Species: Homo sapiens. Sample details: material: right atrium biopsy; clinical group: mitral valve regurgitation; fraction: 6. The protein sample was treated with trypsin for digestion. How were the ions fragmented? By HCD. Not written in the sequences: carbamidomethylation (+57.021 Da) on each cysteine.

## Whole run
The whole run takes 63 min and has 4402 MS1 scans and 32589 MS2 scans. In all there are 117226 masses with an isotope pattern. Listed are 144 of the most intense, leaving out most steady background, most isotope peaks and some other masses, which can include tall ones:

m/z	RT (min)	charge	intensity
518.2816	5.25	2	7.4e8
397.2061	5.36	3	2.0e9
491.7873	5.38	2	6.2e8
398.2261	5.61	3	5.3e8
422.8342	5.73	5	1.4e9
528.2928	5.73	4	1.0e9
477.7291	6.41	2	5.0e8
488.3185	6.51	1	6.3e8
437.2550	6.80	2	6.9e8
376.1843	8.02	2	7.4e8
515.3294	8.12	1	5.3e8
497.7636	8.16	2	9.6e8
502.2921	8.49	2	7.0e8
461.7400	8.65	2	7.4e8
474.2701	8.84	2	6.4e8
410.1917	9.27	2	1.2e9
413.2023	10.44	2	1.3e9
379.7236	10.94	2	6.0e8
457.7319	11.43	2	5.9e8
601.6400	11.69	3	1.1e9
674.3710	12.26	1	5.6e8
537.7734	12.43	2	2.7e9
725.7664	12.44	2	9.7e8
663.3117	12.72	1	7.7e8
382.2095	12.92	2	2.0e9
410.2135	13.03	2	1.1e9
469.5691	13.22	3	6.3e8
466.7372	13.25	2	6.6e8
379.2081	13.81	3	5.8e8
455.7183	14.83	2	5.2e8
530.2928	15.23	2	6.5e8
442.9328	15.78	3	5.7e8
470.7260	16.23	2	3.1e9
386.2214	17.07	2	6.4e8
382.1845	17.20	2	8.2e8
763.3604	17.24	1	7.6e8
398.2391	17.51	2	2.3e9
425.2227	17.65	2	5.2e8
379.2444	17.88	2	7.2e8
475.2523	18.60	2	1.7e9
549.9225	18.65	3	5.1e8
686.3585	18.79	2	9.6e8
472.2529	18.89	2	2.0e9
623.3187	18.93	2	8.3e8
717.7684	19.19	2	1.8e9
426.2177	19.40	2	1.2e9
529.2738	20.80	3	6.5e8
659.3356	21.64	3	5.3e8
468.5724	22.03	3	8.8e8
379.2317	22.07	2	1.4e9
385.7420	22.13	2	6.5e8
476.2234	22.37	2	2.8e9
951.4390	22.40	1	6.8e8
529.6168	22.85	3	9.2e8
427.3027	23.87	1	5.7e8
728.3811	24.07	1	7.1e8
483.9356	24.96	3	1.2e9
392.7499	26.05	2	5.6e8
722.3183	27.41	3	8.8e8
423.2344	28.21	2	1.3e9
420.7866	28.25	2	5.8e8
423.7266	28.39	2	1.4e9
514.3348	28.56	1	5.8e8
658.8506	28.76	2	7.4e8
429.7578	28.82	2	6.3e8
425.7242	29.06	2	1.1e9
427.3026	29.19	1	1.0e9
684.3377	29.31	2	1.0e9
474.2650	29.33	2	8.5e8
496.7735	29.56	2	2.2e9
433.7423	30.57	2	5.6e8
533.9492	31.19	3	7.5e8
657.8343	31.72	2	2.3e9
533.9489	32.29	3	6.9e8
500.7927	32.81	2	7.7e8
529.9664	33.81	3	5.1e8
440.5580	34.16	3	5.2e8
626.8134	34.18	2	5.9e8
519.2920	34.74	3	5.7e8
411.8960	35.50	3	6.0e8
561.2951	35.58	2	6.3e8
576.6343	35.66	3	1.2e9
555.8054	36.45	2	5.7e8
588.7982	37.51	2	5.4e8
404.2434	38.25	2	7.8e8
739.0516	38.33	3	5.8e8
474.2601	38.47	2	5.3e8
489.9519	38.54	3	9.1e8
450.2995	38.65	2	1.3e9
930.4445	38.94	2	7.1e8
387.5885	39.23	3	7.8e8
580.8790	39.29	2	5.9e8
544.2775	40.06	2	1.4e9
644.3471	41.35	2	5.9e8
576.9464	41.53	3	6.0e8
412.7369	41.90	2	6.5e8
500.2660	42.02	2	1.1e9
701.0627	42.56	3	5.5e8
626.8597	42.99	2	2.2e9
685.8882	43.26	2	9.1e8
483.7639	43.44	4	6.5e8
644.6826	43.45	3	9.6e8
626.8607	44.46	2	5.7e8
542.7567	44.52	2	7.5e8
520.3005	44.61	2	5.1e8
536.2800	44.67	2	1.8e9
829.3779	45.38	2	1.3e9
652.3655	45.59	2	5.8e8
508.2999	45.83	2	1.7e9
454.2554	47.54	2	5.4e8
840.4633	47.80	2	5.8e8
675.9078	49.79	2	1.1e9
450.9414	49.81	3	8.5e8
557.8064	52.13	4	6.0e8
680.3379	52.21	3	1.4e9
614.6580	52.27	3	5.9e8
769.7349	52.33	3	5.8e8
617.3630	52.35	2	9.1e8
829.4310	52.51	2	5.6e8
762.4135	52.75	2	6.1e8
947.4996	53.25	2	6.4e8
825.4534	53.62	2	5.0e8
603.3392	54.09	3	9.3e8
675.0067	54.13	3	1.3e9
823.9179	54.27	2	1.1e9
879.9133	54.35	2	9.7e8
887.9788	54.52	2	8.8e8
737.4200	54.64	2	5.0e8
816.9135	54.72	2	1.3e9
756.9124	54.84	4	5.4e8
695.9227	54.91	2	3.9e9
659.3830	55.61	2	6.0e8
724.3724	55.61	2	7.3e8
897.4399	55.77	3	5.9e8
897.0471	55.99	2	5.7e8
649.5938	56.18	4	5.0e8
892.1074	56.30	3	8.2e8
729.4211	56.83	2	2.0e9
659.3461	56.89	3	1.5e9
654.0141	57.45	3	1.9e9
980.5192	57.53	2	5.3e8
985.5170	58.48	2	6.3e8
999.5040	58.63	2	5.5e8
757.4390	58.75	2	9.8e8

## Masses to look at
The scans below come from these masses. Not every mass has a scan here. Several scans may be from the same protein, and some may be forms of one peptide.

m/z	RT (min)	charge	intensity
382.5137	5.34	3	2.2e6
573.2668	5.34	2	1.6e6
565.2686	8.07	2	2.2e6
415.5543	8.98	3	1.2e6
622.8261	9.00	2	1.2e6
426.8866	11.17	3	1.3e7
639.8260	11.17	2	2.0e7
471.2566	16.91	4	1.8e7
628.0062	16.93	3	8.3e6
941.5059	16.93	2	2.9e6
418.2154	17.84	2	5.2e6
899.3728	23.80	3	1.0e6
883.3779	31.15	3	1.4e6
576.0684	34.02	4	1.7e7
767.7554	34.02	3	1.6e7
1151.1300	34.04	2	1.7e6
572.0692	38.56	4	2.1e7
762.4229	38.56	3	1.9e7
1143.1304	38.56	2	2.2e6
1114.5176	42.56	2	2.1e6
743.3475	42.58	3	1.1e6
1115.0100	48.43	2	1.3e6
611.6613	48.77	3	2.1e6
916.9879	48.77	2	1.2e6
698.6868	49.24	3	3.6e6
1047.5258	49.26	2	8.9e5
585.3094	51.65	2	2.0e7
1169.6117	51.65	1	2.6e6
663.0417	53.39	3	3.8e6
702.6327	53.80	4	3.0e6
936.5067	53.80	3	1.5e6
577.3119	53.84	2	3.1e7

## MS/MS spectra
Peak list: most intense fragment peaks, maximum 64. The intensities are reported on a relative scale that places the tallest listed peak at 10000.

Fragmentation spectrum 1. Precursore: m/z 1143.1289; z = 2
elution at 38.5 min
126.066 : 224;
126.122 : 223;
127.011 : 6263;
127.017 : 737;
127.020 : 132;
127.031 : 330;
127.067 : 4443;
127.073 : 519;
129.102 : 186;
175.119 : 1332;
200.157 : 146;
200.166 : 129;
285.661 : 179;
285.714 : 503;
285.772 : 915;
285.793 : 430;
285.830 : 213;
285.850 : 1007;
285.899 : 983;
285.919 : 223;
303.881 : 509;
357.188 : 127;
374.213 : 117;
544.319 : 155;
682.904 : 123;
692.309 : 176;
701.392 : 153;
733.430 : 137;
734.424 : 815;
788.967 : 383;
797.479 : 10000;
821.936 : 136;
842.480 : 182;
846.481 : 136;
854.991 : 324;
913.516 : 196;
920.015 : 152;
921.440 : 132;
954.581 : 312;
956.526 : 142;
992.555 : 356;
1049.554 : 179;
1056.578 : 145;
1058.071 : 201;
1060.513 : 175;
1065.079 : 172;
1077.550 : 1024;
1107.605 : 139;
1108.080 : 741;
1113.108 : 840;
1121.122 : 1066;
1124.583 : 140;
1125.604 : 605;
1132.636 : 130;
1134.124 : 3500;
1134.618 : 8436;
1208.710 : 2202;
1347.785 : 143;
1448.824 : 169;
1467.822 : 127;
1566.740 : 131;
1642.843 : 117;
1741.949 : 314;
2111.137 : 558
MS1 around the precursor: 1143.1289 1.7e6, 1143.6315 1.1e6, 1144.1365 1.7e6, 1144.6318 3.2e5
Assigned peaks: 175.119: y(1) | 374.213: y(3) | 544.319: y(5) | 842.480: y(9) | 913.516: y(10) | 1208.710: y(13) | 682.904: y(14)++ | 733.430: y(15)++ | 797.479: y(16)++ | 854.991: y(17)++ | 992.555: y(20)++ | 1058.071: y(21)++ | 692.309: b(7) | 921.440: b(9) | 1077.550: b(10) | 821.936: b(17)++ | 1741.949: b(18) | 956.526: b(20)++ | 2111.137: b(22) | 357.188: y(3)-NH3 | 1347.785: y(14)-NH3 | 1448.824: y(15)-NH3 | 788.967: y(16)-NH3++ | 846.481: y(17)-NH3++ | 920.015: y(18)-NH3++ | 1049.554: y(21)-NH3++ | 1060.513: b(10)-NH3 | 1134.124: p-H2O++ | 1134.618: p-NH3++
Proposed sequence: VAMGAFDKTRPVVAAGAVGLAQR
Chance of being right: 99%
From: Medium-chain specific acyl-CoA dehydrogenase, mitochondrial (ACADM, P11310)

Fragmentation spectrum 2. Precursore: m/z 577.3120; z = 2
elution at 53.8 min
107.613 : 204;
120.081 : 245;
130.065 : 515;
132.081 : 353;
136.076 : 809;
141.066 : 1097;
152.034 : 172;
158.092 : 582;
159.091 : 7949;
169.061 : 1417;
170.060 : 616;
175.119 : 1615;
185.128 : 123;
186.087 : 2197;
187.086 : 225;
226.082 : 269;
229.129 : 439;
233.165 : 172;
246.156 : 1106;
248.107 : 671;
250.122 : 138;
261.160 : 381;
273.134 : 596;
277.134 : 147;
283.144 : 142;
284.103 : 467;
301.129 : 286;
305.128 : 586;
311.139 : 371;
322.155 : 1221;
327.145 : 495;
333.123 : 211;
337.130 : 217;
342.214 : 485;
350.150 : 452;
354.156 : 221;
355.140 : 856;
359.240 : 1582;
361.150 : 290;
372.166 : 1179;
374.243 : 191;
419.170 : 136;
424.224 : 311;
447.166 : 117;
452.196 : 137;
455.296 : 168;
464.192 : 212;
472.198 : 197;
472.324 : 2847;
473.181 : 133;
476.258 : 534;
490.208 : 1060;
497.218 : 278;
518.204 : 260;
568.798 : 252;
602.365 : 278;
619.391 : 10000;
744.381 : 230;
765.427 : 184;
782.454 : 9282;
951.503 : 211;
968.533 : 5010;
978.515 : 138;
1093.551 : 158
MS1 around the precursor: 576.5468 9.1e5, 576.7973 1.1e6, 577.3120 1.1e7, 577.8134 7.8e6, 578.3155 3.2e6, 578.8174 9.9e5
Assigned peaks: 175.119: y(1) | 246.156: y(2) | 359.240: y(3) | 472.324: y(4) | 619.391: y(5) | 782.454: y(6) | 968.533: y(7) | 186.087: b(2) | 372.166: b(3) | 229.129: y(2)-NH3 | 342.214: y(3)-NH3 | 455.296: y(4)-NH3 | 602.365: y(5)-NH3 | 765.427: y(6)-NH3 | 951.503: y(7)-NH3 | 476.258: y(7)-NH3++ | 169.061: b(2)-NH3 | 354.156: b(3)-H2O | 355.140: b(3)-NH3 | 518.204: b(4)-NH3 | 158.092: a(2) | 568.798: p-NH3++ | 185.128: int LA | 233.165: int FL-CO | 261.160: int FL | 273.134: int NW-CO | 283.144: int YF-CO | 301.129: int NW | 311.139: int YF | 322.155: int WY-CO | 350.150: int WY | 374.243: int FLL | 424.224: int YFL | 464.192: int NWY | 497.218: int WYF | 120.081: imm F | 136.076: imm Y | 159.091: imm W
Proposed sequence: ANWYFLLAR
Chance of being right: 99%
From: Medium-chain specific acyl-CoA dehydrogenase, mitochondrial (ACADM, P11310)

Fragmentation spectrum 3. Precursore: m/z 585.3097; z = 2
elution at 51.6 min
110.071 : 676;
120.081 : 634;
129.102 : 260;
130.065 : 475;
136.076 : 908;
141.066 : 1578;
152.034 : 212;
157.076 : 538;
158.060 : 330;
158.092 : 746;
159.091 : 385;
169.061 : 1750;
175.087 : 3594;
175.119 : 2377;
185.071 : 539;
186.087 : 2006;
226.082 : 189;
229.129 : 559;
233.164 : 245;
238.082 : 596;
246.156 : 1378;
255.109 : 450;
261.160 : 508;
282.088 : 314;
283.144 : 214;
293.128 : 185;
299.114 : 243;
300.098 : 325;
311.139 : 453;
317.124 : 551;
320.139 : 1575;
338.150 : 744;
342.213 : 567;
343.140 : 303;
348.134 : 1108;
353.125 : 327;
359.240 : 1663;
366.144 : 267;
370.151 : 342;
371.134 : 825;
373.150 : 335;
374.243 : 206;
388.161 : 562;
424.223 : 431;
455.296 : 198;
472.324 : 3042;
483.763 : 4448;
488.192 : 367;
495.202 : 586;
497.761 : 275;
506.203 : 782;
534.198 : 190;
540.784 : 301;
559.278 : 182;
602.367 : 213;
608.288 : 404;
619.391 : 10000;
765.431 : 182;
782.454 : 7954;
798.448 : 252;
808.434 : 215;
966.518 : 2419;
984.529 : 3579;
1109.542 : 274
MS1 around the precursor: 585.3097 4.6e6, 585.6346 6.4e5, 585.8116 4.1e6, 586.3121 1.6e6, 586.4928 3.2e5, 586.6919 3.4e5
Against scan 2, this peptide measures about 16.00 Da heavier. The peaks in common include that scan's b(2), y(1), y(2), y(3), y(4), y(5) and y(6). Shifted by that mass: scan 2's b(3) to 388.161, y(7) to 984.529.
Assigned peaks: 175.119: y(1) | 246.156: y(2) | 359.240: y(3) | 472.324: y(4) | 619.391: y(5) | 782.454: y(6) | 984.529: y(7) | 186.087: b(2) | 388.161: b(3) | 229.129: y(2)-NH3 | 342.213: y(3)-NH3 | 455.296: y(4)-NH3 | 602.367: y(5)-NH3 | 765.431: y(6)-NH3 | 169.061: b(2)-NH3 | 370.151: b(3)-H2O | 371.134: b(3)-NH3 | 534.198: b(4)-NH3 | 158.092: a(2) | 233.164: int FL-CO | 261.160: int FL | 283.144: int YF-CO | 311.139: int YF | 317.124: int NW[+15.9949] | 338.150: int W[+15.9949]Y-CO | 366.144: int W[+15.9949]Y | 374.243: int FLL | 424.223: int YFL | 120.081: imm F | 136.076: imm Y | 159.091: imm W
Proposed sequence: ANW[+15.9949]YFLLAR
Chance of being right: 90%
From: Medium-chain specific acyl-CoA dehydrogenase, mitochondrial (ACADM, P11310)

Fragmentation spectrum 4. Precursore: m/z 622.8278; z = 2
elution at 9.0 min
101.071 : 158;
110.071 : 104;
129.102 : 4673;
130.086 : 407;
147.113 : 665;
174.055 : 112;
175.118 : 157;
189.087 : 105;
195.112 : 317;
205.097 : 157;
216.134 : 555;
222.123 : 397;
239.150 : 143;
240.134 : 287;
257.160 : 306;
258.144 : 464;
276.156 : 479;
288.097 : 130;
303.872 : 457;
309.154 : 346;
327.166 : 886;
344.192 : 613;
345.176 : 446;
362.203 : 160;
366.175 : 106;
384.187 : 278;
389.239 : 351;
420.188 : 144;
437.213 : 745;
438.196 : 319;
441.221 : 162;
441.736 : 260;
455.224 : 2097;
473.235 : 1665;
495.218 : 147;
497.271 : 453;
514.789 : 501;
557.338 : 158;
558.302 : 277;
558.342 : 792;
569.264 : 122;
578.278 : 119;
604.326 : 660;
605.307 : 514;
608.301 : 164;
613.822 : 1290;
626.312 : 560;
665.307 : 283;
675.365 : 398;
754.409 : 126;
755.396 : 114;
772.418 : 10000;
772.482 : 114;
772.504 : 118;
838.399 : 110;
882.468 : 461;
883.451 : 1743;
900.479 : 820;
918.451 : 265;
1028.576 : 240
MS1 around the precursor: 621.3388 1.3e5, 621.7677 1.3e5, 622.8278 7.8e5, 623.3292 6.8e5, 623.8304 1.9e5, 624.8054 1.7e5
Assigned peaks: 147.113: y(1) | 276.156: y(2) | 389.239: y(3) | 604.326: y(5) | 675.365: y(6) | 772.418: y(7) | 900.479: y(8) | 1028.576: y(9) | 514.789: y(9)++ | 558.302: y(10)++ | 345.176: b(3) | 473.235: b(4) | 129.102: y(1)-H2O | 130.086: y(1)-NH3 | 258.144: y(2)-H2O | 754.409: y(7)-H2O | 755.396: y(7)-NH3 | 882.468: y(8)-H2O | 883.451: y(8)-NH3 | 441.736: y(8)-H2O++ | 327.166: b(3)-H2O | 455.224: b(4)-H2O | 838.399: b(8)-H2O | 189.087: a(2) | 613.822: p-H2O++ | 216.134: int SK | 257.160: int KQ | 344.192: int SKQ | 384.187: int QPAS | 497.271: int PASQL | 626.312: int PASQLQ[+0.9840] | 101.071: imm Q
Proposed sequence: ESKQPASQLQ[+0.9840]K
Chance of being right: 98%
From: MICOS complex subunit MIC60 (IMMT, Q16891)

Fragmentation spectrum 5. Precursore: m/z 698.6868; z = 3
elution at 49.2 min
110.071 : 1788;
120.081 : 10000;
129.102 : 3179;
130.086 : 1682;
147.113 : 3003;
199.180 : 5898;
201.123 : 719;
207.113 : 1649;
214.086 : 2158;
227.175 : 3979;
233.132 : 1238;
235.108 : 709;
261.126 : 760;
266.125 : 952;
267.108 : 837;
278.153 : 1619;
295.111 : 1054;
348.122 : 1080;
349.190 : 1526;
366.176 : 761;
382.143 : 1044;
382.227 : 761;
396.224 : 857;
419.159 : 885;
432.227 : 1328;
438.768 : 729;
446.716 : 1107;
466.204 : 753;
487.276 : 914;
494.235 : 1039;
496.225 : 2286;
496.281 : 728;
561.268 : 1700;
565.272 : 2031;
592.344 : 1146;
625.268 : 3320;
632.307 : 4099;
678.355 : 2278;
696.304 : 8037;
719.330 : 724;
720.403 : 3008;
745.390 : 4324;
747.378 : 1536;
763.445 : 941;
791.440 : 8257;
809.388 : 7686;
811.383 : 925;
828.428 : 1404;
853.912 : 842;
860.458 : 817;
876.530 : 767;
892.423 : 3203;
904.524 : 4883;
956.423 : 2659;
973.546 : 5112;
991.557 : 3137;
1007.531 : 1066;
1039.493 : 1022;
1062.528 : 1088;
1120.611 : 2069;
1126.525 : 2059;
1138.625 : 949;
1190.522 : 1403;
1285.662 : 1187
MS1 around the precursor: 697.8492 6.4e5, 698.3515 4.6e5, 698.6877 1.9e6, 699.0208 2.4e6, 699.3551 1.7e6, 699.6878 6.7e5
Assigned peaks: 147.113: y(1) | 278.153: y(2) | 349.190: y(3) | 496.225: y(4) | 625.268: y(5) | 696.304: y(6) | 809.388: y(7) | 956.423: y(8) | 1190.522: y(10) | 227.175: b(2) | 592.344: b(5) | 720.403: b(6) | 791.440: b(7) | 396.224: b(7)++ | 904.524: b(8) | 991.557: b(9) | 496.281: b(9)++ | 1138.625: b(10) | 1285.662: b(11) | 129.102: y(1)-H2O | 130.086: y(1)-NH3 | 261.126: y(2)-NH3 | 432.227: y(4)-CH4SO | 561.268: y(5)-CH4SO | 632.307: y(6)-CH4SO | 745.390: y(7)-CH4SO | 892.423: y(8)-CH4SO | 1039.493: y(9)-CH4SO | 1126.525: y(10)-CH4SO | 811.383: y(14)-H2O++ | 973.546: b(9)-H2O | 487.276: b(9)-H2O++ | 1120.611: b(10)-H2O | 199.180: a(2) | 763.445: a(7) | 876.530: a(8) | 201.123: int IS | 207.113: int SF-CO | 235.108: int SF | 266.125: int HQ | 267.108: int EH | 295.111: int FM[+15.9949] | 348.122: int AEM[+15.9949] | 366.176: int VEH | 382.143: int SFM[+15.9949] | 419.159: int AEM[+15.9949]A | 466.204: int EHQA | 494.235: int VEHQ | 110.071: imm H | 120.081: imm F
Proposed sequence: LLVEHQAISFM[+15.9949]LAEM[+15.9949]AMK
Chance of being right: 99%
From: Medium-chain specific acyl-CoA dehydrogenase, mitochondrial (ACADM, P11310)

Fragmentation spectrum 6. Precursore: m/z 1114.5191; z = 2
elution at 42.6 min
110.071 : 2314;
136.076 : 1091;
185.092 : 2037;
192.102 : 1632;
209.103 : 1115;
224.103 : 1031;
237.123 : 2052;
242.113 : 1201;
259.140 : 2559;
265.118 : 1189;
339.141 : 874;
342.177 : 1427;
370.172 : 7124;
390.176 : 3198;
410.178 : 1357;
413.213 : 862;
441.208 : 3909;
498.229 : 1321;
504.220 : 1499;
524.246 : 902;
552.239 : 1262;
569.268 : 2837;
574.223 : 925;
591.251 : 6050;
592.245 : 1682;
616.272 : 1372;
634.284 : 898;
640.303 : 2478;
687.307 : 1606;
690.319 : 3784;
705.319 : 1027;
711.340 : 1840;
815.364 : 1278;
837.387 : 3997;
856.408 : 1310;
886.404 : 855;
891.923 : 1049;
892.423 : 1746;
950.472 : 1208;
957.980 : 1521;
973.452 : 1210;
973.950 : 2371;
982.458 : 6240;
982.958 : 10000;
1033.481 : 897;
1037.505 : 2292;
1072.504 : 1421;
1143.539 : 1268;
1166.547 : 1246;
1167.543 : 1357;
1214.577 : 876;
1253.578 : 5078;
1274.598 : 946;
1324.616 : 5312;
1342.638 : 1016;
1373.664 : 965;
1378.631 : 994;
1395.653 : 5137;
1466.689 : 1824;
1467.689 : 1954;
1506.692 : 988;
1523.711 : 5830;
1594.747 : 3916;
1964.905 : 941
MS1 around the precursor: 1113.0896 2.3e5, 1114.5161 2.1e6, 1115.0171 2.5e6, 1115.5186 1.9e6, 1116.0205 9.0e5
Assigned peaks: 390.176: y(3) | 504.220: y(4) | 591.251: y(5) | 690.319: y(6) | 837.387: y(7) | 950.472: y(8) | 1037.505: y(9) | 1166.547: y(10) | 1253.578: y(11) | 1324.616: y(12) | 1395.653: y(13) | 1466.689: y(14) | 1523.711: y(15) | 1594.747: y(16) | 982.458: y(20)++ | 265.118: b(2) | 634.284: b(6) | 705.319: b(7) | 574.223: y(5)-NH3 | 1378.631: y(13)-NH3 | 1506.692: y(15)-NH3 | 973.452: y(20)-H2O++ | 973.950: y(20)-NH3++ | 616.272: b(6)-H2O | 687.307: b(7)-H2O | 815.364: b(9)-H2O | 886.404: b(10)-H2O | 237.123: a(2) | 185.092: int PS | 209.103: int HA | 224.103: int PSG-H2O | 242.113: int PSG | 339.141: int SNH | 370.172: int PSGQ | 410.178: int SNHA | 441.208: int PSGQA | 498.229: int PSGQAG | 110.071: imm H | 136.076: imm Y | 982.958: y(20)++ iso1 | 1167.543: y(10) iso1 | 1467.689: y(14) iso1
Proposed sequence: YTPSGQAGAAASESLFVSNHAY
Chance of being right: 99%
From: Fructose-bisphosphate aldolase A (ALDOA, P04075)

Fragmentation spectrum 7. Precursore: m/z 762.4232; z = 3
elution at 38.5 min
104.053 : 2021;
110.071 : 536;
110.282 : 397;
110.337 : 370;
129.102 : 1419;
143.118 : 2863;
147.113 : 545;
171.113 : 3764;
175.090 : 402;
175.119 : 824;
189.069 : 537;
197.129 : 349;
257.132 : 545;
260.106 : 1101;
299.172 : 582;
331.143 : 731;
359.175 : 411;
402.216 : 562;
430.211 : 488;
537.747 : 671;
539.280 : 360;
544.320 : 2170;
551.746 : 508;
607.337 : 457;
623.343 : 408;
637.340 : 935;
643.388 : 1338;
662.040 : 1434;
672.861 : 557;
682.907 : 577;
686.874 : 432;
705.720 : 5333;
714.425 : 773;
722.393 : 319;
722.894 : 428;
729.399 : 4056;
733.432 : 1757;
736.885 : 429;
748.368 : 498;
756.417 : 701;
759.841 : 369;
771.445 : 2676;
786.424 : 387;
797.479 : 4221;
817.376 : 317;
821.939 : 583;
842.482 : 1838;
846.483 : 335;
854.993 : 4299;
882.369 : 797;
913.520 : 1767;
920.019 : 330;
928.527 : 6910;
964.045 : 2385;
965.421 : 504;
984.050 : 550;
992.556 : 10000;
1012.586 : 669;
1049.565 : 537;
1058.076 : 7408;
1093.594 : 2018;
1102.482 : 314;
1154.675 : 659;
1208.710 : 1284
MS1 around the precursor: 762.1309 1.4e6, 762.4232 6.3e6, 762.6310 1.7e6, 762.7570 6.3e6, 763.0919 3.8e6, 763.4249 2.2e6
The same neutral mass as scan 1, at another charge and at about the same time. The peaks in common include scan 1's y(10), y(13), y(14)++, y(15)++, y(16)++, y(17)++, y(20)++ and y(21)++.
Assigned peaks: 175.119: y(1) | 544.320: y(5) | 643.388: y(6) | 714.425: y(7) | 771.445: y(8) | 842.482: y(9) | 913.520: y(10) | 1012.586: y(11) | 1208.710: y(13) | 682.907: y(14)++ | 733.432: y(15)++ | 797.479: y(16)++ | 854.993: y(17)++ | 928.527: y(18)++ | 964.045: y(19)++ | 992.556: y(20)++ | 662.040: y(20)+++ | 1058.076: y(21)++ | 705.720: y(21)+++ | 1093.594: y(22)++ | 729.399: y(22)+++ | 171.113: b(2) | 359.175: b(4) | 430.211: b(5) | 539.280: b(10)++ | 637.340: b(12)++ | 686.874: b(13)++ | 722.393: b(14)++ | 786.424: b(16)++ | 821.939: b(17)++ | 846.483: y(17)-NH3++ | 920.019: y(18)-NH3++ | 984.050: y(20)-NH3++ | 1049.565: y(21)-NH3++ | 143.118: a(2) | 402.216: a(5) | 756.417: p-H2O+++ | 189.069: int MG | 197.129: int PV | 260.106: int AMG | 299.172: int VAAG | 331.143: int AMGA | 104.053: imm M | 722.894: b(14)++ iso1
Proposed sequence: VAMGAFDKTRPVVAAGAVGLAQR
Chance of being right: 99%
From: Medium-chain specific acyl-CoA dehydrogenase, mitochondrial (ACADM, P11310)

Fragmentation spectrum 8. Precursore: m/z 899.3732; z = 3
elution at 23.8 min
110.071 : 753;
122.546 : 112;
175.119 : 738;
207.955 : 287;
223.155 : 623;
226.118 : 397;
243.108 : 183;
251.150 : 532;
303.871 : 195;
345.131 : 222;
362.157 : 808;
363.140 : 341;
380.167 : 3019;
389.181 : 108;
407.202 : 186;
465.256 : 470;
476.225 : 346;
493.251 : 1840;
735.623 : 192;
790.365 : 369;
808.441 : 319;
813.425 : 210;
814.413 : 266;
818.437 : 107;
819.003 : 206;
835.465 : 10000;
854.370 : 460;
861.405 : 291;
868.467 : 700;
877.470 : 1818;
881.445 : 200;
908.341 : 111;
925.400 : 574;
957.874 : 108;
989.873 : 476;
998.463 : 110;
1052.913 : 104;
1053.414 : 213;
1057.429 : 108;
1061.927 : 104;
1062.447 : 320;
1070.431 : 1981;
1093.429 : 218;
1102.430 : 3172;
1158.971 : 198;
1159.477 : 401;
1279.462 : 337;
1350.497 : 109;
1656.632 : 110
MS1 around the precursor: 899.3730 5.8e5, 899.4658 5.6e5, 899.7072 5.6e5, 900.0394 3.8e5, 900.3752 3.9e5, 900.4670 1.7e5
Assigned peaks: 175.119: y(1) | 854.370: y(8) | 925.400: y(9) | 908.341: y(16)++ | 989.873: y(17)++ | 1102.430: y(19)++ | 1158.971: y(20)++ | 243.108: b(2) | 380.167: b(3) | 493.251: b(4) | 790.365: y(8)-CH4SO | 861.405: y(9)-CH4SO | 998.463: y(10)-CH4SO | 957.874: y(17)-CH4SO++ | 1070.431: y(19)-CH4SO++ | 1093.429: y(19)-H2O++ | 362.157: b(3)-H2O | 363.140: b(3)-NH3 | 476.225: b(4)-NH3 | 465.256: a(4) | 389.181: int PQY | 110.071: imm H | 1159.477: y(20)++ iso1
Proposed sequence: NQHIPQYCGSCW[+31.9898]AHASTSAM[+15.9949]ADR
Chance of being right: 35%
From: Cathepsin Z (CTSZ, Q9UBR2), if the peptide is right

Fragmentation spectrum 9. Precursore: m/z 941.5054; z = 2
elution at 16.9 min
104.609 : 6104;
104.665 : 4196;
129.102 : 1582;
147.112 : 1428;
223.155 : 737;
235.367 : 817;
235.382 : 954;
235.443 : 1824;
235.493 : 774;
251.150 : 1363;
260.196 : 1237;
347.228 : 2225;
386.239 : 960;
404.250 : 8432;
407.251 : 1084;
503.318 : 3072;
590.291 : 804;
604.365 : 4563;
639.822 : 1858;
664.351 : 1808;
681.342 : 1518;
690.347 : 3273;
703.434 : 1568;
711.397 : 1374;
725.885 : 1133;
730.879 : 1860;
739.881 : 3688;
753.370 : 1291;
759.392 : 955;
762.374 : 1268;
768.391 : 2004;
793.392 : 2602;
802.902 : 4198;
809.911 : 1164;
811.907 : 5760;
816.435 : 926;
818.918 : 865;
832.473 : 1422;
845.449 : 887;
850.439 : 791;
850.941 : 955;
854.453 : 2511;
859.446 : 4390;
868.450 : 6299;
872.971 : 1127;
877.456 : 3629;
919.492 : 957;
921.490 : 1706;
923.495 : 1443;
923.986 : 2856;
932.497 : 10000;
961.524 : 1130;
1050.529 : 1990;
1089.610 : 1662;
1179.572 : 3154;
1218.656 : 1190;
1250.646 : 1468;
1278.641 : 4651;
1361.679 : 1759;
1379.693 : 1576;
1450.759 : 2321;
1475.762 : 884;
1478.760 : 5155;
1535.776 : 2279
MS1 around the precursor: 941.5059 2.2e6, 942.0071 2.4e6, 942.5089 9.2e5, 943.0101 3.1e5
Assigned peaks: 147.112: y(1) | 260.196: y(2) | 347.228: y(3) | 404.250: y(4) | 503.318: y(5) | 604.365: y(6) | 703.434: y(7) | 832.473: y(8) | 961.524: y(9) | 1089.610: y(10) | 1218.656: y(11) | 1475.762: y(13) | 816.435: y(14)++ | 872.971: y(15)++ | 251.150: b(2) | 407.251: b(3) | 664.351: b(5) | 793.392: b(6) | 921.490: b(7) | 1050.529: b(8) | 1179.572: b(9) | 590.291: b(9)++ | 1278.641: b(10) | 639.822: b(10)++ | 1379.693: b(11) | 690.347: b(11)++ | 1478.760: b(12) | 739.881: b(12)++ | 1535.776: b(13) | 768.391: b(13)++ | 811.907: b(14)++ | 868.450: b(15)++ | 129.102: y(1)-H2O | 386.239: y(4)-H2O | 1361.679: b(11)-H2O | 681.342: b(11)-H2O++ | 730.879: b(12)-H2O++ | 759.392: b(13)-H2O++ | 802.902: b(14)-H2O++ | 859.446: b(15)-H2O++ | 223.155: a(2) | 1250.646: a(10) | 1450.759: a(12) | 932.497: p-H2O++
Proposed sequence: HLRQEEKEEVTVGSLK
Chance of being right: 99%
From: Stimulator of interferon genes protein (STING1, Q86WV6)

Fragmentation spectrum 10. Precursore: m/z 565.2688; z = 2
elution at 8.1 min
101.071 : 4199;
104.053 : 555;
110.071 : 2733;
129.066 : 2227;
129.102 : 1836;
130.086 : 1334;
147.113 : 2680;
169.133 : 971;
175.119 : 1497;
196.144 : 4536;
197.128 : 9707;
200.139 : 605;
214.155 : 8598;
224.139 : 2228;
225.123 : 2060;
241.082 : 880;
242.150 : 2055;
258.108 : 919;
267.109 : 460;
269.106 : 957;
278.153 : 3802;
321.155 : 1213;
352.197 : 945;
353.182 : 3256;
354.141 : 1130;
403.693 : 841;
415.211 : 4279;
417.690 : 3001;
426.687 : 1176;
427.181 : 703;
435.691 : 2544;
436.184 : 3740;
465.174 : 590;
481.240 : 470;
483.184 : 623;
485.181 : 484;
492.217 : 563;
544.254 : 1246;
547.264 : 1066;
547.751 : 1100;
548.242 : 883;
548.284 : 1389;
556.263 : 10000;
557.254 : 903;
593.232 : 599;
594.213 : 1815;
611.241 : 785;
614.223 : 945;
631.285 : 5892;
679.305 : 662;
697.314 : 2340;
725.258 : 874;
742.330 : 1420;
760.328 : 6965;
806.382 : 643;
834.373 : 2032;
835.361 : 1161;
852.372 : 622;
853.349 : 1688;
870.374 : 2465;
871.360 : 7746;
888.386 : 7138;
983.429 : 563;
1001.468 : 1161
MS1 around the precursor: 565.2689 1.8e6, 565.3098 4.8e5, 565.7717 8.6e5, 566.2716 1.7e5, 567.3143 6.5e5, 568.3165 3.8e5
Assigned peaks: 147.113: y(1) | 278.153: y(2) | 415.211: y(3) | 544.254: y(4) | 631.285: y(5) | 760.328: y(6) | 888.386: y(7) | 1001.468: y(8) | 242.150: b(2) | 983.429: b(8) | 492.217: b(8)++ | 129.102: y(1)-H2O | 130.086: y(1)-NH3 | 870.374: y(7)-H2O | 871.360: y(7)-NH3 | 435.691: y(7)-H2O++ | 436.184: y(7)-NH3++ | 224.139: b(2)-H2O | 225.123: b(2)-NH3 | 352.197: b(3)-H2O | 353.182: b(3)-NH3 | 481.240: b(4)-H2O | 697.314: b(6)-H2O | 834.373: b(7)-H2O | 835.361: b(7)-NH3 | 417.690: b(7)-H2O++ | 101.071: a(1) | 214.155: a(2) | 556.263: p-H2O++ | 258.108: int QE | 267.109: int EH | 269.106: int HM | 354.141: int SEH | 483.184: int ESEH | 485.181: int SEHM | 104.053: imm M | 110.071: imm H
Proposed sequence: QIQESEHMK
Chance of being right: 99%
From: Myosin light chain kinase, smooth muscle (MYLK, Q15746)

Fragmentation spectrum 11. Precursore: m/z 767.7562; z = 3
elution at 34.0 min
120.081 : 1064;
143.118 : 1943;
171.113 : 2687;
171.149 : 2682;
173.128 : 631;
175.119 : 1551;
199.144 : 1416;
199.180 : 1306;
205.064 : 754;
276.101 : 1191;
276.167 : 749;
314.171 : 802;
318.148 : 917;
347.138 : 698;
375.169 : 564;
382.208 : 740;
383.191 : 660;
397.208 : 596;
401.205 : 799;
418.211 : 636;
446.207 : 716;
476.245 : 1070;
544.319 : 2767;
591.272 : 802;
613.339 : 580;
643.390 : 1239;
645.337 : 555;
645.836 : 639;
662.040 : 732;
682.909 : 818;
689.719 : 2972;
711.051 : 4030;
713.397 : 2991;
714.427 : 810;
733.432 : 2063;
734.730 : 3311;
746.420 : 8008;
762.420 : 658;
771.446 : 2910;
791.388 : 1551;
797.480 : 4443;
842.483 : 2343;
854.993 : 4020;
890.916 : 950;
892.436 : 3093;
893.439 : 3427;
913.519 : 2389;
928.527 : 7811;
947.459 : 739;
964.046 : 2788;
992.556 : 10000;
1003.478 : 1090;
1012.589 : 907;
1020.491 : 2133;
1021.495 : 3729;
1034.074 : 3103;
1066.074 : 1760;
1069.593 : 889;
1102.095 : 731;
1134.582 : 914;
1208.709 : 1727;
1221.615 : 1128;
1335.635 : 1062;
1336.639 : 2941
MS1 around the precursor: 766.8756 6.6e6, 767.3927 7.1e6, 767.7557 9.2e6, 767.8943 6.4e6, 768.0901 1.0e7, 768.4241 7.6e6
Compared with scan 7, the neutral mass is about 16.00 Da heavier. Shared peaks include scan 7's y(14)++, y(15)++, y(16)++, y(17)++, y(18)++, y(19)++, y(20)++ and y(20)+++. Shifted by that mass, divided by the ion's charge: scan 7's b(4) to 375.169, b(5) to 446.207, b(12)++ to 645.337, y(21)++ to 1066.074, y(21)+++ to 711.051.
Assigned peaks: 175.119: y(1) | 544.319: y(5) | 643.390: y(6) | 714.427: y(7) | 771.446: y(8) | 842.483: y(9) | 913.519: y(10) | 1012.589: y(11) | 1208.709: y(13) | 682.909: y(14)++ | 733.432: y(15)++ | 797.480: y(16)++ | 854.993: y(17)++ | 928.527: y(18)++ | 964.046: y(19)++ | 992.556: y(20)++ | 662.040: y(20)+++ | 1066.074: y(21)++ | 711.051: y(21)+++ | 734.730: y(22)+++ | 171.113: b(2) | 318.148: b(3) | 375.169: b(4) | 446.207: b(5) | 645.337: b(12)++ | 1034.074: y(21)-CH4SO++ | 382.208: b(5)-CH4SO | 143.118: a(2) | 418.211: a(5) | 746.420: p-CH4SO+++ | 205.064: int M[+15.9949]G | 276.101: int AM[+15.9949]G | 347.138: int AM[+15.9949]GA | 120.081: imm F | 645.836: b(12)++ iso1
Proposed sequence: VAM[+15.9949]GAFDKTRPVVAAGAVGLAQR
Chance of being right: 99%
From: Medium-chain specific acyl-CoA dehydrogenase, mitochondrial (ACADM, P11310)
Another precursor seems to contribute: VVDSLQTSLDAETR (2+, m/z 767.39): 199.144: b(2) | 276.167: y(2) | 314.171: b(3) | 401.205: b(4) | 476.245: y(4) | 591.272: y(5) | 791.388: y(7) | 892.436: y(8) | 1020.491: y(9) | 1335.635: y(12)

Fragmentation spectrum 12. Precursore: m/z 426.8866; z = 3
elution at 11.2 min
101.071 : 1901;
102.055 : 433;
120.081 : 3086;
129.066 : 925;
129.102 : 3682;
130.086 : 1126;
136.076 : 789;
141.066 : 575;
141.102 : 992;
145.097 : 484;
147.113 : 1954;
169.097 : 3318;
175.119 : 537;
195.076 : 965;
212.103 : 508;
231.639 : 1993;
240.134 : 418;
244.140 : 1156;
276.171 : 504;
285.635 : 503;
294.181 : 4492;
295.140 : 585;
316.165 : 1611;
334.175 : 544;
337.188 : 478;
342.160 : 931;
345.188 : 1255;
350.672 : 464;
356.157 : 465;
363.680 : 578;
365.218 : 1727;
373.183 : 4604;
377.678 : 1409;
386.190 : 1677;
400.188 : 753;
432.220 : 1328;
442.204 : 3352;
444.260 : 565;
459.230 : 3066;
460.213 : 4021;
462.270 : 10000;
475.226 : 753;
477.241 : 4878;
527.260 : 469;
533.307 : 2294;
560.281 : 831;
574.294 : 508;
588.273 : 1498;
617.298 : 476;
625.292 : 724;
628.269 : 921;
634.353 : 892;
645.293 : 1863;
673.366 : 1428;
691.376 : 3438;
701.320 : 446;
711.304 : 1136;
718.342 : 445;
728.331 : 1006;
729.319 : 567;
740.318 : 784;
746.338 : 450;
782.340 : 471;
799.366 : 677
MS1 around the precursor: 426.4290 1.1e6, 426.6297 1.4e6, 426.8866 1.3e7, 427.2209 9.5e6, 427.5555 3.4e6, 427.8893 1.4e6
Assigned peaks: 147.113: y(1) | 294.181: y(2) | 365.218: y(3) | 462.270: y(4) | 231.639: y(4)++ | 533.307: y(5) | 634.353: y(6) | 691.376: y(7) | 244.140: b(2) | 373.183: b(3) | 460.213: b(4) | 588.273: b(5) | 645.293: b(6) | 746.338: b(7) | 129.102: y(1)-H2O | 130.086: y(1)-NH3 | 276.171: y(2)-H2O | 444.260: y(4)-H2O | 673.366: y(7)-H2O | 337.188: y(7)-H2O++ | 356.157: b(3)-NH3 | 442.204: b(4)-H2O | 285.635: b(5)-H2O++ | 628.269: b(6)-NH3 | 728.331: b(7)-H2O | 729.319: b(7)-NH3 | 799.366: b(8)-H2O | 400.188: b(8)-H2O++ | 345.188: a(3) | 432.220: a(4) | 560.281: a(5) | 617.298: a(6) | 718.342: a(7) | 141.102: int AP-CO | 169.097: int AP | 240.134: int APA | 316.165: int PAF | 101.071: imm Q | 102.055: imm E | 120.081: imm F
Proposed sequence: RSESQGTAPAFK
Chance of being right: 99%
From: Myosin light chain kinase, smooth muscle (MYLK, Q15746)

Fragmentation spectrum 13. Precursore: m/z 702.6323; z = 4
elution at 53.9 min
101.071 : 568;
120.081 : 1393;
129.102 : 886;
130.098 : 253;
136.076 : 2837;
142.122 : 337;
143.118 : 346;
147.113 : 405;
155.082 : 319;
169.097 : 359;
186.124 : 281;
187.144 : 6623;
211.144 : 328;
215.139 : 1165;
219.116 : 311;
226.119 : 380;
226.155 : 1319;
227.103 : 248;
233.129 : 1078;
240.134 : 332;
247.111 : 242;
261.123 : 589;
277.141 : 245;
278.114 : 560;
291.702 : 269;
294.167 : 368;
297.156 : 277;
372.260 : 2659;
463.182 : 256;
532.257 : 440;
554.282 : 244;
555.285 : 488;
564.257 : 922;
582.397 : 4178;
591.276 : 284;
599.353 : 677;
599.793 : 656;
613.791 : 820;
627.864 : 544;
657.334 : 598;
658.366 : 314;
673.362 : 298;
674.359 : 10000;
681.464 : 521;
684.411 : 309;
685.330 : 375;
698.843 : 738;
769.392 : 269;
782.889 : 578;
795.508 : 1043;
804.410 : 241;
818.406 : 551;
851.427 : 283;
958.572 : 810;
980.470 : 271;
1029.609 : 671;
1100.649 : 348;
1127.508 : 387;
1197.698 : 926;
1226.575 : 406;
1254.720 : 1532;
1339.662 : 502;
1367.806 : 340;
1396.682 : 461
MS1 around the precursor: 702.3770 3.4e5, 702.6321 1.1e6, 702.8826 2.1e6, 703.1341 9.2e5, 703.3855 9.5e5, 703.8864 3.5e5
Assigned peaks: 147.113: y(1) | 372.260: y(3) | 582.397: y(5) | 291.702: y(5)++ | 681.464: y(6) | 795.508: y(7) | 958.572: y(8) | 1029.609: y(9) | 1100.649: y(10) | 1197.698: y(11) | 599.353: y(11)++ | 1254.720: y(12) | 627.864: y(12)++ | 1367.806: y(13) | 684.411: y(13)++ | 215.139: b(2) | 129.102: y(1)-H2O | 187.144: a(2) | 155.082: int GP | 169.097: int PA | 211.144: int IP | 219.116: int M[+15.9949]V-CO | 226.119: int GPA | 226.155: int PK | 233.129: int PY-CO | 240.134: int PAA | 247.111: int M[+15.9949]V | 261.123: int PY | 278.114: int YN | 297.156: int GPAA | 463.182: int PYSD | 591.276: int PYSDK | 120.081: imm F | 136.076: imm Y
Proposed sequence: TIPYSDKLFEM[+15.9949]VLGPAAYNVPLPKK
Chance of being right: 99%
From: MICOS complex subunit MIC60 (IMMT, Q16891)

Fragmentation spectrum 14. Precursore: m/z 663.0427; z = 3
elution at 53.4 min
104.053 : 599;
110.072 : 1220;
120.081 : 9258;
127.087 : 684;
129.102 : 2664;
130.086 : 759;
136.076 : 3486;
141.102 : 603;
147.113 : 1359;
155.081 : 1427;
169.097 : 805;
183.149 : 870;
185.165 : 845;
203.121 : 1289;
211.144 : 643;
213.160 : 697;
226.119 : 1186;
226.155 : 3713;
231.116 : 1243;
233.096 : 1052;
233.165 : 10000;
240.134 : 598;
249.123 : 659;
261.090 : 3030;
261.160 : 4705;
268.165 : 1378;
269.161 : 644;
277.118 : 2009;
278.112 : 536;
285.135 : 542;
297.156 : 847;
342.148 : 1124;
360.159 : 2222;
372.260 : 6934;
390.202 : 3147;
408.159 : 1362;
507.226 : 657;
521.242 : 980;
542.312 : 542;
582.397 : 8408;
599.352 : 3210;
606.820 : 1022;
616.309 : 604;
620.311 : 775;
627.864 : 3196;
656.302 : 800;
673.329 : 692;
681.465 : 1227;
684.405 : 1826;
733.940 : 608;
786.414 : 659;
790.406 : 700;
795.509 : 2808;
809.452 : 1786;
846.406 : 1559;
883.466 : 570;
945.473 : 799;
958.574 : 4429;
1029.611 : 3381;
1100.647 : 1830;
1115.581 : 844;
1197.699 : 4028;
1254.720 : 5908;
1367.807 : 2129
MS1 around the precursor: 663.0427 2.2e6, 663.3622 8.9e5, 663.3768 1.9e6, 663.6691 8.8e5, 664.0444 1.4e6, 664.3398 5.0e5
Against scan 13, this peptide measures about 820.39 Da lighter. The peaks in common include that scan's y(9), y(10), y(11), y(11)++, y(12), y(12)++, y(13) and y(13)++.
Assigned peaks: 147.113: y(1) | 372.260: y(3) | 582.397: y(5) | 681.465: y(6) | 795.509: y(7) | 958.574: y(8) | 1029.611: y(9) | 1100.647: y(10) | 1197.699: y(11) | 599.352: y(11)++ | 1254.720: y(12) | 627.864: y(12)++ | 1367.807: y(13) | 684.405: y(13)++ | 733.940: y(14)++ | 261.160: b(2) | 390.202: b(3) | 521.242: b(4) | 620.311: b(5) | 129.102: y(1)-H2O | 130.086: y(1)-NH3 | 542.312: y(10)-NH3++ | 233.165: a(2) | 127.087: int GP-CO | 141.102: int PA-CO | 155.081: int GP | 169.097: int PA | 185.165: int VL-CO | 203.121: int MV-CO | 213.160: int VL | 226.119: int GPA | 226.155: int PK | 231.116: int MV | 233.096: int EM-CO | 240.134: int PAA | 249.123: int FE-CO | 261.090: int EM | 277.118: int FE | 278.112: int YN | 297.156: int GPAA | 342.148: int EMV-H2O | 360.159: int EMV | 408.159: int FEM | 507.226: int FEMV | 616.309: int PAAYNV | 104.053: imm M | 120.081: imm F | 136.076: imm Y
Proposed sequence: LFEMVLGPAAYNVPLPKK
Chance of being right: 99%
From: MICOS complex subunit MIC60 (IMMT, Q16891)
Another precursor seems to contribute: LPGLVFLYM[+15.9949]EK (2+, m/z 663.36): 211.144: b(2) | 268.165: b(3) | 846.406: y(6) | 945.473: y(7) | 1115.581: y(9)

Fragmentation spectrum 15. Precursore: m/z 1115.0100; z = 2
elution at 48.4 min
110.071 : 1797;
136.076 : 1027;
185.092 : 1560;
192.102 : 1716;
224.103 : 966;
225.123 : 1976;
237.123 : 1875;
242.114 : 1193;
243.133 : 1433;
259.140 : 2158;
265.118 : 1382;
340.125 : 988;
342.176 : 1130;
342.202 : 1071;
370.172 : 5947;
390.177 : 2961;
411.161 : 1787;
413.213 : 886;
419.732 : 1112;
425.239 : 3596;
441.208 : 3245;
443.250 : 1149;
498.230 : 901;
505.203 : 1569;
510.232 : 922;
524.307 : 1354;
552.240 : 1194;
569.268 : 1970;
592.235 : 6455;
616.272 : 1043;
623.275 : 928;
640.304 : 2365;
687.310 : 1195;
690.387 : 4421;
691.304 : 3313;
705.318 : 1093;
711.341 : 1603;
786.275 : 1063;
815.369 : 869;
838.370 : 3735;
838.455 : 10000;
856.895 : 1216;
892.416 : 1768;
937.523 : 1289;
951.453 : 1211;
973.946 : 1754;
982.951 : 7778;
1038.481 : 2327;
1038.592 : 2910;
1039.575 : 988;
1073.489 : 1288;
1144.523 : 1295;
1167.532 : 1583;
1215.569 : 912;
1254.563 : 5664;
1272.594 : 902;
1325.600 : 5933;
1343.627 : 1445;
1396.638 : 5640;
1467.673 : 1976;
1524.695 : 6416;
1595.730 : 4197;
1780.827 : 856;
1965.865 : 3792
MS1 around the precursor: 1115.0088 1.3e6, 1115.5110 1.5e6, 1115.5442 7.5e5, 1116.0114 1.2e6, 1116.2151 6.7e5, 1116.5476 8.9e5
Relative to scan 6, the neutral mass is about 0.98 Da heavier. Recurring here: scan 6's b(2), b(7) and y(3). Shifted by that mass: that scan's y(4) to 505.203, y(5) to 592.235, y(6) to 691.304, y(7) to 838.370, y(8) to 951.453.
Assigned peaks: 390.177: y(3) | 505.203: y(4) | 592.235: y(5) | 691.304: y(6) | 838.370: y(7) | 951.453: y(8) | 1038.481: y(9) | 1167.532: y(10) | 1254.563: y(11) | 1325.600: y(12) | 1396.638: y(13) | 1467.673: y(14) | 1524.695: y(15) | 1595.730: y(16) | 1780.827: y(18) | 982.951: y(20)++ | 265.118: b(2) | 705.318: b(7) | 973.946: y(20)-H2O++ | 616.272: b(6)-H2O | 687.310: b(7)-H2O | 815.369: b(9)-H2O | 237.123: a(2) | 185.092: int PS | 224.103: int PSG-H2O | 242.114: int PSG | 340.125: int SN[+0.9840]H | 370.172: int PSGQ | 411.161: int SN[+0.9840]HA | 441.208: int PSGQA | 498.230: int PSGQAG | 110.071: imm H | 136.076: imm Y
Proposed sequence: YTPSGQAGAAASESLFVSN[+0.9840]HAY
Chance of being right: 99%
From: Fructose-bisphosphate aldolase A (ALDOA, P04075)

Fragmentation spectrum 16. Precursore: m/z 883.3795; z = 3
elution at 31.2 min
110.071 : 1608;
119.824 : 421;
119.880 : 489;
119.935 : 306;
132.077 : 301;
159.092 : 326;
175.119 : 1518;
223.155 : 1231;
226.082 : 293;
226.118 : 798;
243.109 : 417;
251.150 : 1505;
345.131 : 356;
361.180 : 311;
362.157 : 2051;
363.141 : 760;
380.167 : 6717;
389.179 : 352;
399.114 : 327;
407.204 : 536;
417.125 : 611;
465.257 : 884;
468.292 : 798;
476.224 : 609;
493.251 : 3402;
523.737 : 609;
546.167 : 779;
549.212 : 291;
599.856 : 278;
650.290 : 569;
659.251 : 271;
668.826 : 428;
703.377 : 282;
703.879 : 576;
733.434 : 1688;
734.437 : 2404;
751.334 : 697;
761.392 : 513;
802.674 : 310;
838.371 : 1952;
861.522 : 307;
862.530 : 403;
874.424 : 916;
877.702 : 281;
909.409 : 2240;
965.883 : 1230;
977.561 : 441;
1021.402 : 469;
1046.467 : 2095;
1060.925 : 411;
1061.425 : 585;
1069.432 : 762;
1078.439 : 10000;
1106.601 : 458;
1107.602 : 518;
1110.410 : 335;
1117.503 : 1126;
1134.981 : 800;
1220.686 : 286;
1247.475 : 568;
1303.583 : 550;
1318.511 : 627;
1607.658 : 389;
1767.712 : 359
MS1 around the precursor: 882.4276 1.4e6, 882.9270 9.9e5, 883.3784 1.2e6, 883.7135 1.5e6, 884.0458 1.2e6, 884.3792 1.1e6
Assigned peaks: 175.119: y(1) | 361.180: y(3) | 650.290: y(6) | 751.334: y(7) | 838.371: y(8) | 909.409: y(9) | 1046.467: y(10) | 523.737: y(10)++ | 1117.503: y(11) | 1303.583: y(12) | 1607.658: y(15) | 1767.712: y(16) | 965.883: y(17)++ | 1078.439: y(19)++ | 1134.981: y(20)++ | 802.674: y(21)+++ | 243.109: b(2) | 380.167: b(3) | 493.251: b(4) | 1021.402: y(18)-NH3++ | 1069.432: y(19)-H2O++ | 226.082: b(2)-NH3 | 362.157: b(3)-H2O | 363.141: b(3)-NH3 | 476.224: b(4)-NH3 | 465.257: a(4) | 877.702: p-NH3+++ | 223.155: int HI-CO | 226.118: int PQ | 251.150: int HI | 389.179: int PQY | 549.212: int PQYC | 110.071: imm H | 159.092: imm W
Proposed sequence: NQHIPQYCGSCWAHASTSAMADR
Chance of being right: 99%
From: Cathepsin Z (CTSZ, Q9UBR2)

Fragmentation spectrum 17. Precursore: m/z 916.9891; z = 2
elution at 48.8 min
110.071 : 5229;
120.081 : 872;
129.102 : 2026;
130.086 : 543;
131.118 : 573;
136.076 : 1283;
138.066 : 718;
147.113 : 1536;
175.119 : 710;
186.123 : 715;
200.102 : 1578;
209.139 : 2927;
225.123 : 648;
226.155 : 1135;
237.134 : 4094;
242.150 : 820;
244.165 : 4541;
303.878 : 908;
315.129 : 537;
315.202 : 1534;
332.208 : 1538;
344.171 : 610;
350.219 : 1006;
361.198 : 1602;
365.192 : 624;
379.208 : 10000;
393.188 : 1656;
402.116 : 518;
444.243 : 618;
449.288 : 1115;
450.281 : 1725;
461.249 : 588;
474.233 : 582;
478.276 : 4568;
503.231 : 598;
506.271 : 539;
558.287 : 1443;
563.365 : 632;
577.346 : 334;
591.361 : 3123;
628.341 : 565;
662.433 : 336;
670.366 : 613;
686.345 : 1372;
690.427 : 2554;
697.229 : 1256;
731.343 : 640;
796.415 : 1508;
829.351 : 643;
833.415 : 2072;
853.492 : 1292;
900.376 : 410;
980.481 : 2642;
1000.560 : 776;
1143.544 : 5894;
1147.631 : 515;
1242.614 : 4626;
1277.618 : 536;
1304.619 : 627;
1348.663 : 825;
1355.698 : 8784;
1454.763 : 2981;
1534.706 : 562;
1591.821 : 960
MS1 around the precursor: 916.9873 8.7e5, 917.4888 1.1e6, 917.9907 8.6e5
Assigned peaks: 147.113: y(1) | 244.165: y(2) | 315.202: y(3) | 444.243: y(4) | 558.287: y(5) | 686.345: y(6) | 833.415: y(7) | 980.481: y(8) | 1143.544: y(9) | 1242.614: y(10) | 1355.698: y(11) | 1454.763: y(12) | 1591.821: y(13) | 796.415: y(13)++ | 242.150: b(2) | 379.208: b(3) | 478.276: b(4) | 591.361: b(5) | 690.427: b(6) | 853.492: b(7) | 1000.560: b(8) | 1147.631: b(9) | 129.102: y(1)-H2O | 130.086: y(1)-NH3 | 226.155: y(2)-H2O | 225.123: b(2)-NH3 | 361.198: b(3)-H2O | 461.249: b(4)-NH3 | 450.281: a(4) | 563.365: a(5) | 662.433: a(6) | 209.139: int HV-CO | 237.134: int HV | 315.129: int NEA | 350.219: int HVL | 365.192: int QHV | 449.288: int HVLV | 110.071: imm H | 120.081: imm F | 136.076: imm Y
Proposed sequence: LQHVLVYFFQNEAPK
Chance of being right: 99%
From: Ubiquitin carboxyl-terminal hydrolase 28 (USP28, Q96RU2)

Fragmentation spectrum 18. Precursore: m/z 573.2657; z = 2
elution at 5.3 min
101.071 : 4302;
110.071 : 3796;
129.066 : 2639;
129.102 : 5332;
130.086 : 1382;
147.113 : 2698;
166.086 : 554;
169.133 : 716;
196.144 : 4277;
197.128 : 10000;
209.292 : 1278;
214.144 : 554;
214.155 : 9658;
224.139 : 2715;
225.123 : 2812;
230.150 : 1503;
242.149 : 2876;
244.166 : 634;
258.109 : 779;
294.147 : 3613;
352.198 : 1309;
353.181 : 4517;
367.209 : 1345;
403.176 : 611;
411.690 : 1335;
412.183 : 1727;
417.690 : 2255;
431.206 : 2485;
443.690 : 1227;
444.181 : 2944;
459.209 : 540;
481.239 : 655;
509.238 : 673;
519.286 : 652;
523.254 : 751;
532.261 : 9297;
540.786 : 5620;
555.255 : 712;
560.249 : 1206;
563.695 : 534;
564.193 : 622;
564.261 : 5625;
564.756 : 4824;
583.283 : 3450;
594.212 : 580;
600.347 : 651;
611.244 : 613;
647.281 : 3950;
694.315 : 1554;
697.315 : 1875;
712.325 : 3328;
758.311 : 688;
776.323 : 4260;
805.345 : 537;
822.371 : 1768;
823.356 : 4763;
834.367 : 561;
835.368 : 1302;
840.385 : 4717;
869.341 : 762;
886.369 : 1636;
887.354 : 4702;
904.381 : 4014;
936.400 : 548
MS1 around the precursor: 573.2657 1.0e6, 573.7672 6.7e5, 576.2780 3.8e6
Compared with scan 10, the neutral mass is about 15.99 Da heavier. Recurring here: that scan's b(2) and y(1). Moved by the same mass: scan 10's y(2) to 294.147, y(3) to 431.206, y(4) to 560.249, y(5) to 647.281, y(6) to 776.323.
Assigned peaks: 147.113: y(1) | 294.147: y(2) | 431.206: y(3) | 560.249: y(4) | 647.281: y(5) | 776.323: y(6) | 904.381: y(7) | 509.238: y(8)++ | 242.149: b(2) | 129.102: y(1)-H2O | 130.086: y(1)-NH3 | 230.150: y(2)-CH4SO | 367.209: y(3)-CH4SO | 583.283: y(5)-CH4SO | 712.325: y(6)-CH4SO | 758.311: y(6)-H2O | 840.385: y(7)-CH4SO | 886.369: y(7)-H2O | 887.354: y(7)-NH3 | 443.690: y(7)-H2O++ | 444.181: y(7)-NH3++ | 224.139: b(2)-H2O | 225.123: b(2)-NH3 | 352.198: b(3)-H2O | 353.181: b(3)-NH3 | 481.239: b(4)-H2O | 697.315: b(6)-H2O | 834.367: b(7)-H2O | 417.690: b(7)-H2O++ | 101.071: a(1) | 214.155: a(2) | 564.261: p-H2O++ | 564.756: p-NH3++ | 258.109: int QE | 110.071: imm H
Proposed sequence: QIQESEHM[+15.9949]K
Chance of being right: 99%
From: Myosin light chain kinase, smooth muscle (MYLK, Q15746)

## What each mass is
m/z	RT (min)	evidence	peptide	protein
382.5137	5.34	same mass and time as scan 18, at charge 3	QIQESEHM[+15.9949]K	MYLK
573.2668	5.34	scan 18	QIQESEHM[+15.9949]K	MYLK
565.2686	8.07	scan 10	QIQESEHMK	MYLK
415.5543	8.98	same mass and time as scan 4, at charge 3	ESKQPASQLQ[+0.9840]K	IMMT
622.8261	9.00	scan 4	ESKQPASQLQ[+0.9840]K	IMMT
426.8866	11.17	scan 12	RSESQGTAPAFK	MYLK
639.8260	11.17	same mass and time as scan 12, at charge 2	RSESQGTAPAFK	MYLK
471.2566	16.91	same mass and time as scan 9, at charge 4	HLRQEEKEEVTVGSLK	STING1
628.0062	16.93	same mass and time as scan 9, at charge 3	HLRQEEKEEVTVGSLK	STING1
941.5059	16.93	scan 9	HLRQEEKEEVTVGSLK	STING1
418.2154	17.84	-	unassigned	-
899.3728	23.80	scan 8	NQHIPQYCGSCW[+31.9898]AHASTSAM[+15.9949]ADR (only a guess)	CTSZ, if the peptide is right
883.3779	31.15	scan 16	NQHIPQYCGSCWAHASTSAMADR	CTSZ
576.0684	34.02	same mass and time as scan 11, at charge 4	VAM[+15.9949]GAFDKTRPVVAAGAVGLAQR	ACADM
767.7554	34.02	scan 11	VAM[+15.9949]GAFDKTRPVVAAGAVGLAQR	ACADM
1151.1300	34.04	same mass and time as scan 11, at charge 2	VAM[+15.9949]GAFDKTRPVVAAGAVGLAQR	ACADM
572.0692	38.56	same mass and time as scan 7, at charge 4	VAMGAFDKTRPVVAAGAVGLAQR	ACADM
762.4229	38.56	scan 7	VAMGAFDKTRPVVAAGAVGLAQR	ACADM
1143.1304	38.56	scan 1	VAMGAFDKTRPVVAAGAVGLAQR	ACADM
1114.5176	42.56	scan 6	YTPSGQAGAAASESLFVSNHAY	ALDOA
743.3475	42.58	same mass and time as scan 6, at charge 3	YTPSGQAGAAASESLFVSNHAY	ALDOA
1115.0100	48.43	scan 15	YTPSGQAGAAASESLFVSN[+0.9840]HAY	ALDOA
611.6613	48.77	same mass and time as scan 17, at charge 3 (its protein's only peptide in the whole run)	LQHVLVYFFQNEAPK	USP28 (rests on one peptide)
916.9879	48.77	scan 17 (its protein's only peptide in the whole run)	LQHVLVYFFQNEAPK	USP28 (rests on one peptide)
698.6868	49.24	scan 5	LLVEHQAISFM[+15.9949]LAEM[+15.9949]AMK	ACADM
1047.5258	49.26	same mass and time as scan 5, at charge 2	LLVEHQAISFM[+15.9949]LAEM[+15.9949]AMK	ACADM
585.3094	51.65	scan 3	ANW[+15.9949]YFLLAR	ACADM
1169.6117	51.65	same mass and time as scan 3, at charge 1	ANW[+15.9949]YFLLAR	ACADM
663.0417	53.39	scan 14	LFEMVLGPAAYNVPLPKK	IMMT
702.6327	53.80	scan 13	TIPYSDKLFEM[+15.9949]VLGPAAYNVPLPKK	IMMT
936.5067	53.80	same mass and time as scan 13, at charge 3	TIPYSDKLFEM[+15.9949]VLGPAAYNVPLPKK	IMMT
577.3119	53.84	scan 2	ANWYFLLAR	ACADM

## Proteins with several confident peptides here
- Scans 1, 2, 3, 5, 7 and 11: 3 peptides of Medium-chain specific acyl-CoA dehydrogenase, mitochondrial (ACADM, P11310). These scans cover residues 198-206, 272-294 and 312-329 of its 421 residues.
- Scans 4, 13 and 14: 3 peptides of MICOS complex subunit MIC60 (IMMT, Q16891). These scans cover residues 78-102 and 120-130 of its 758 residues.
- Scans 10, 12 and 18: 2 peptides of Myosin light chain kinase, smooth muscle (MYLK, Q15746). These scans cover residues 1090-1101 and 1277-1285 of its 1914 residues.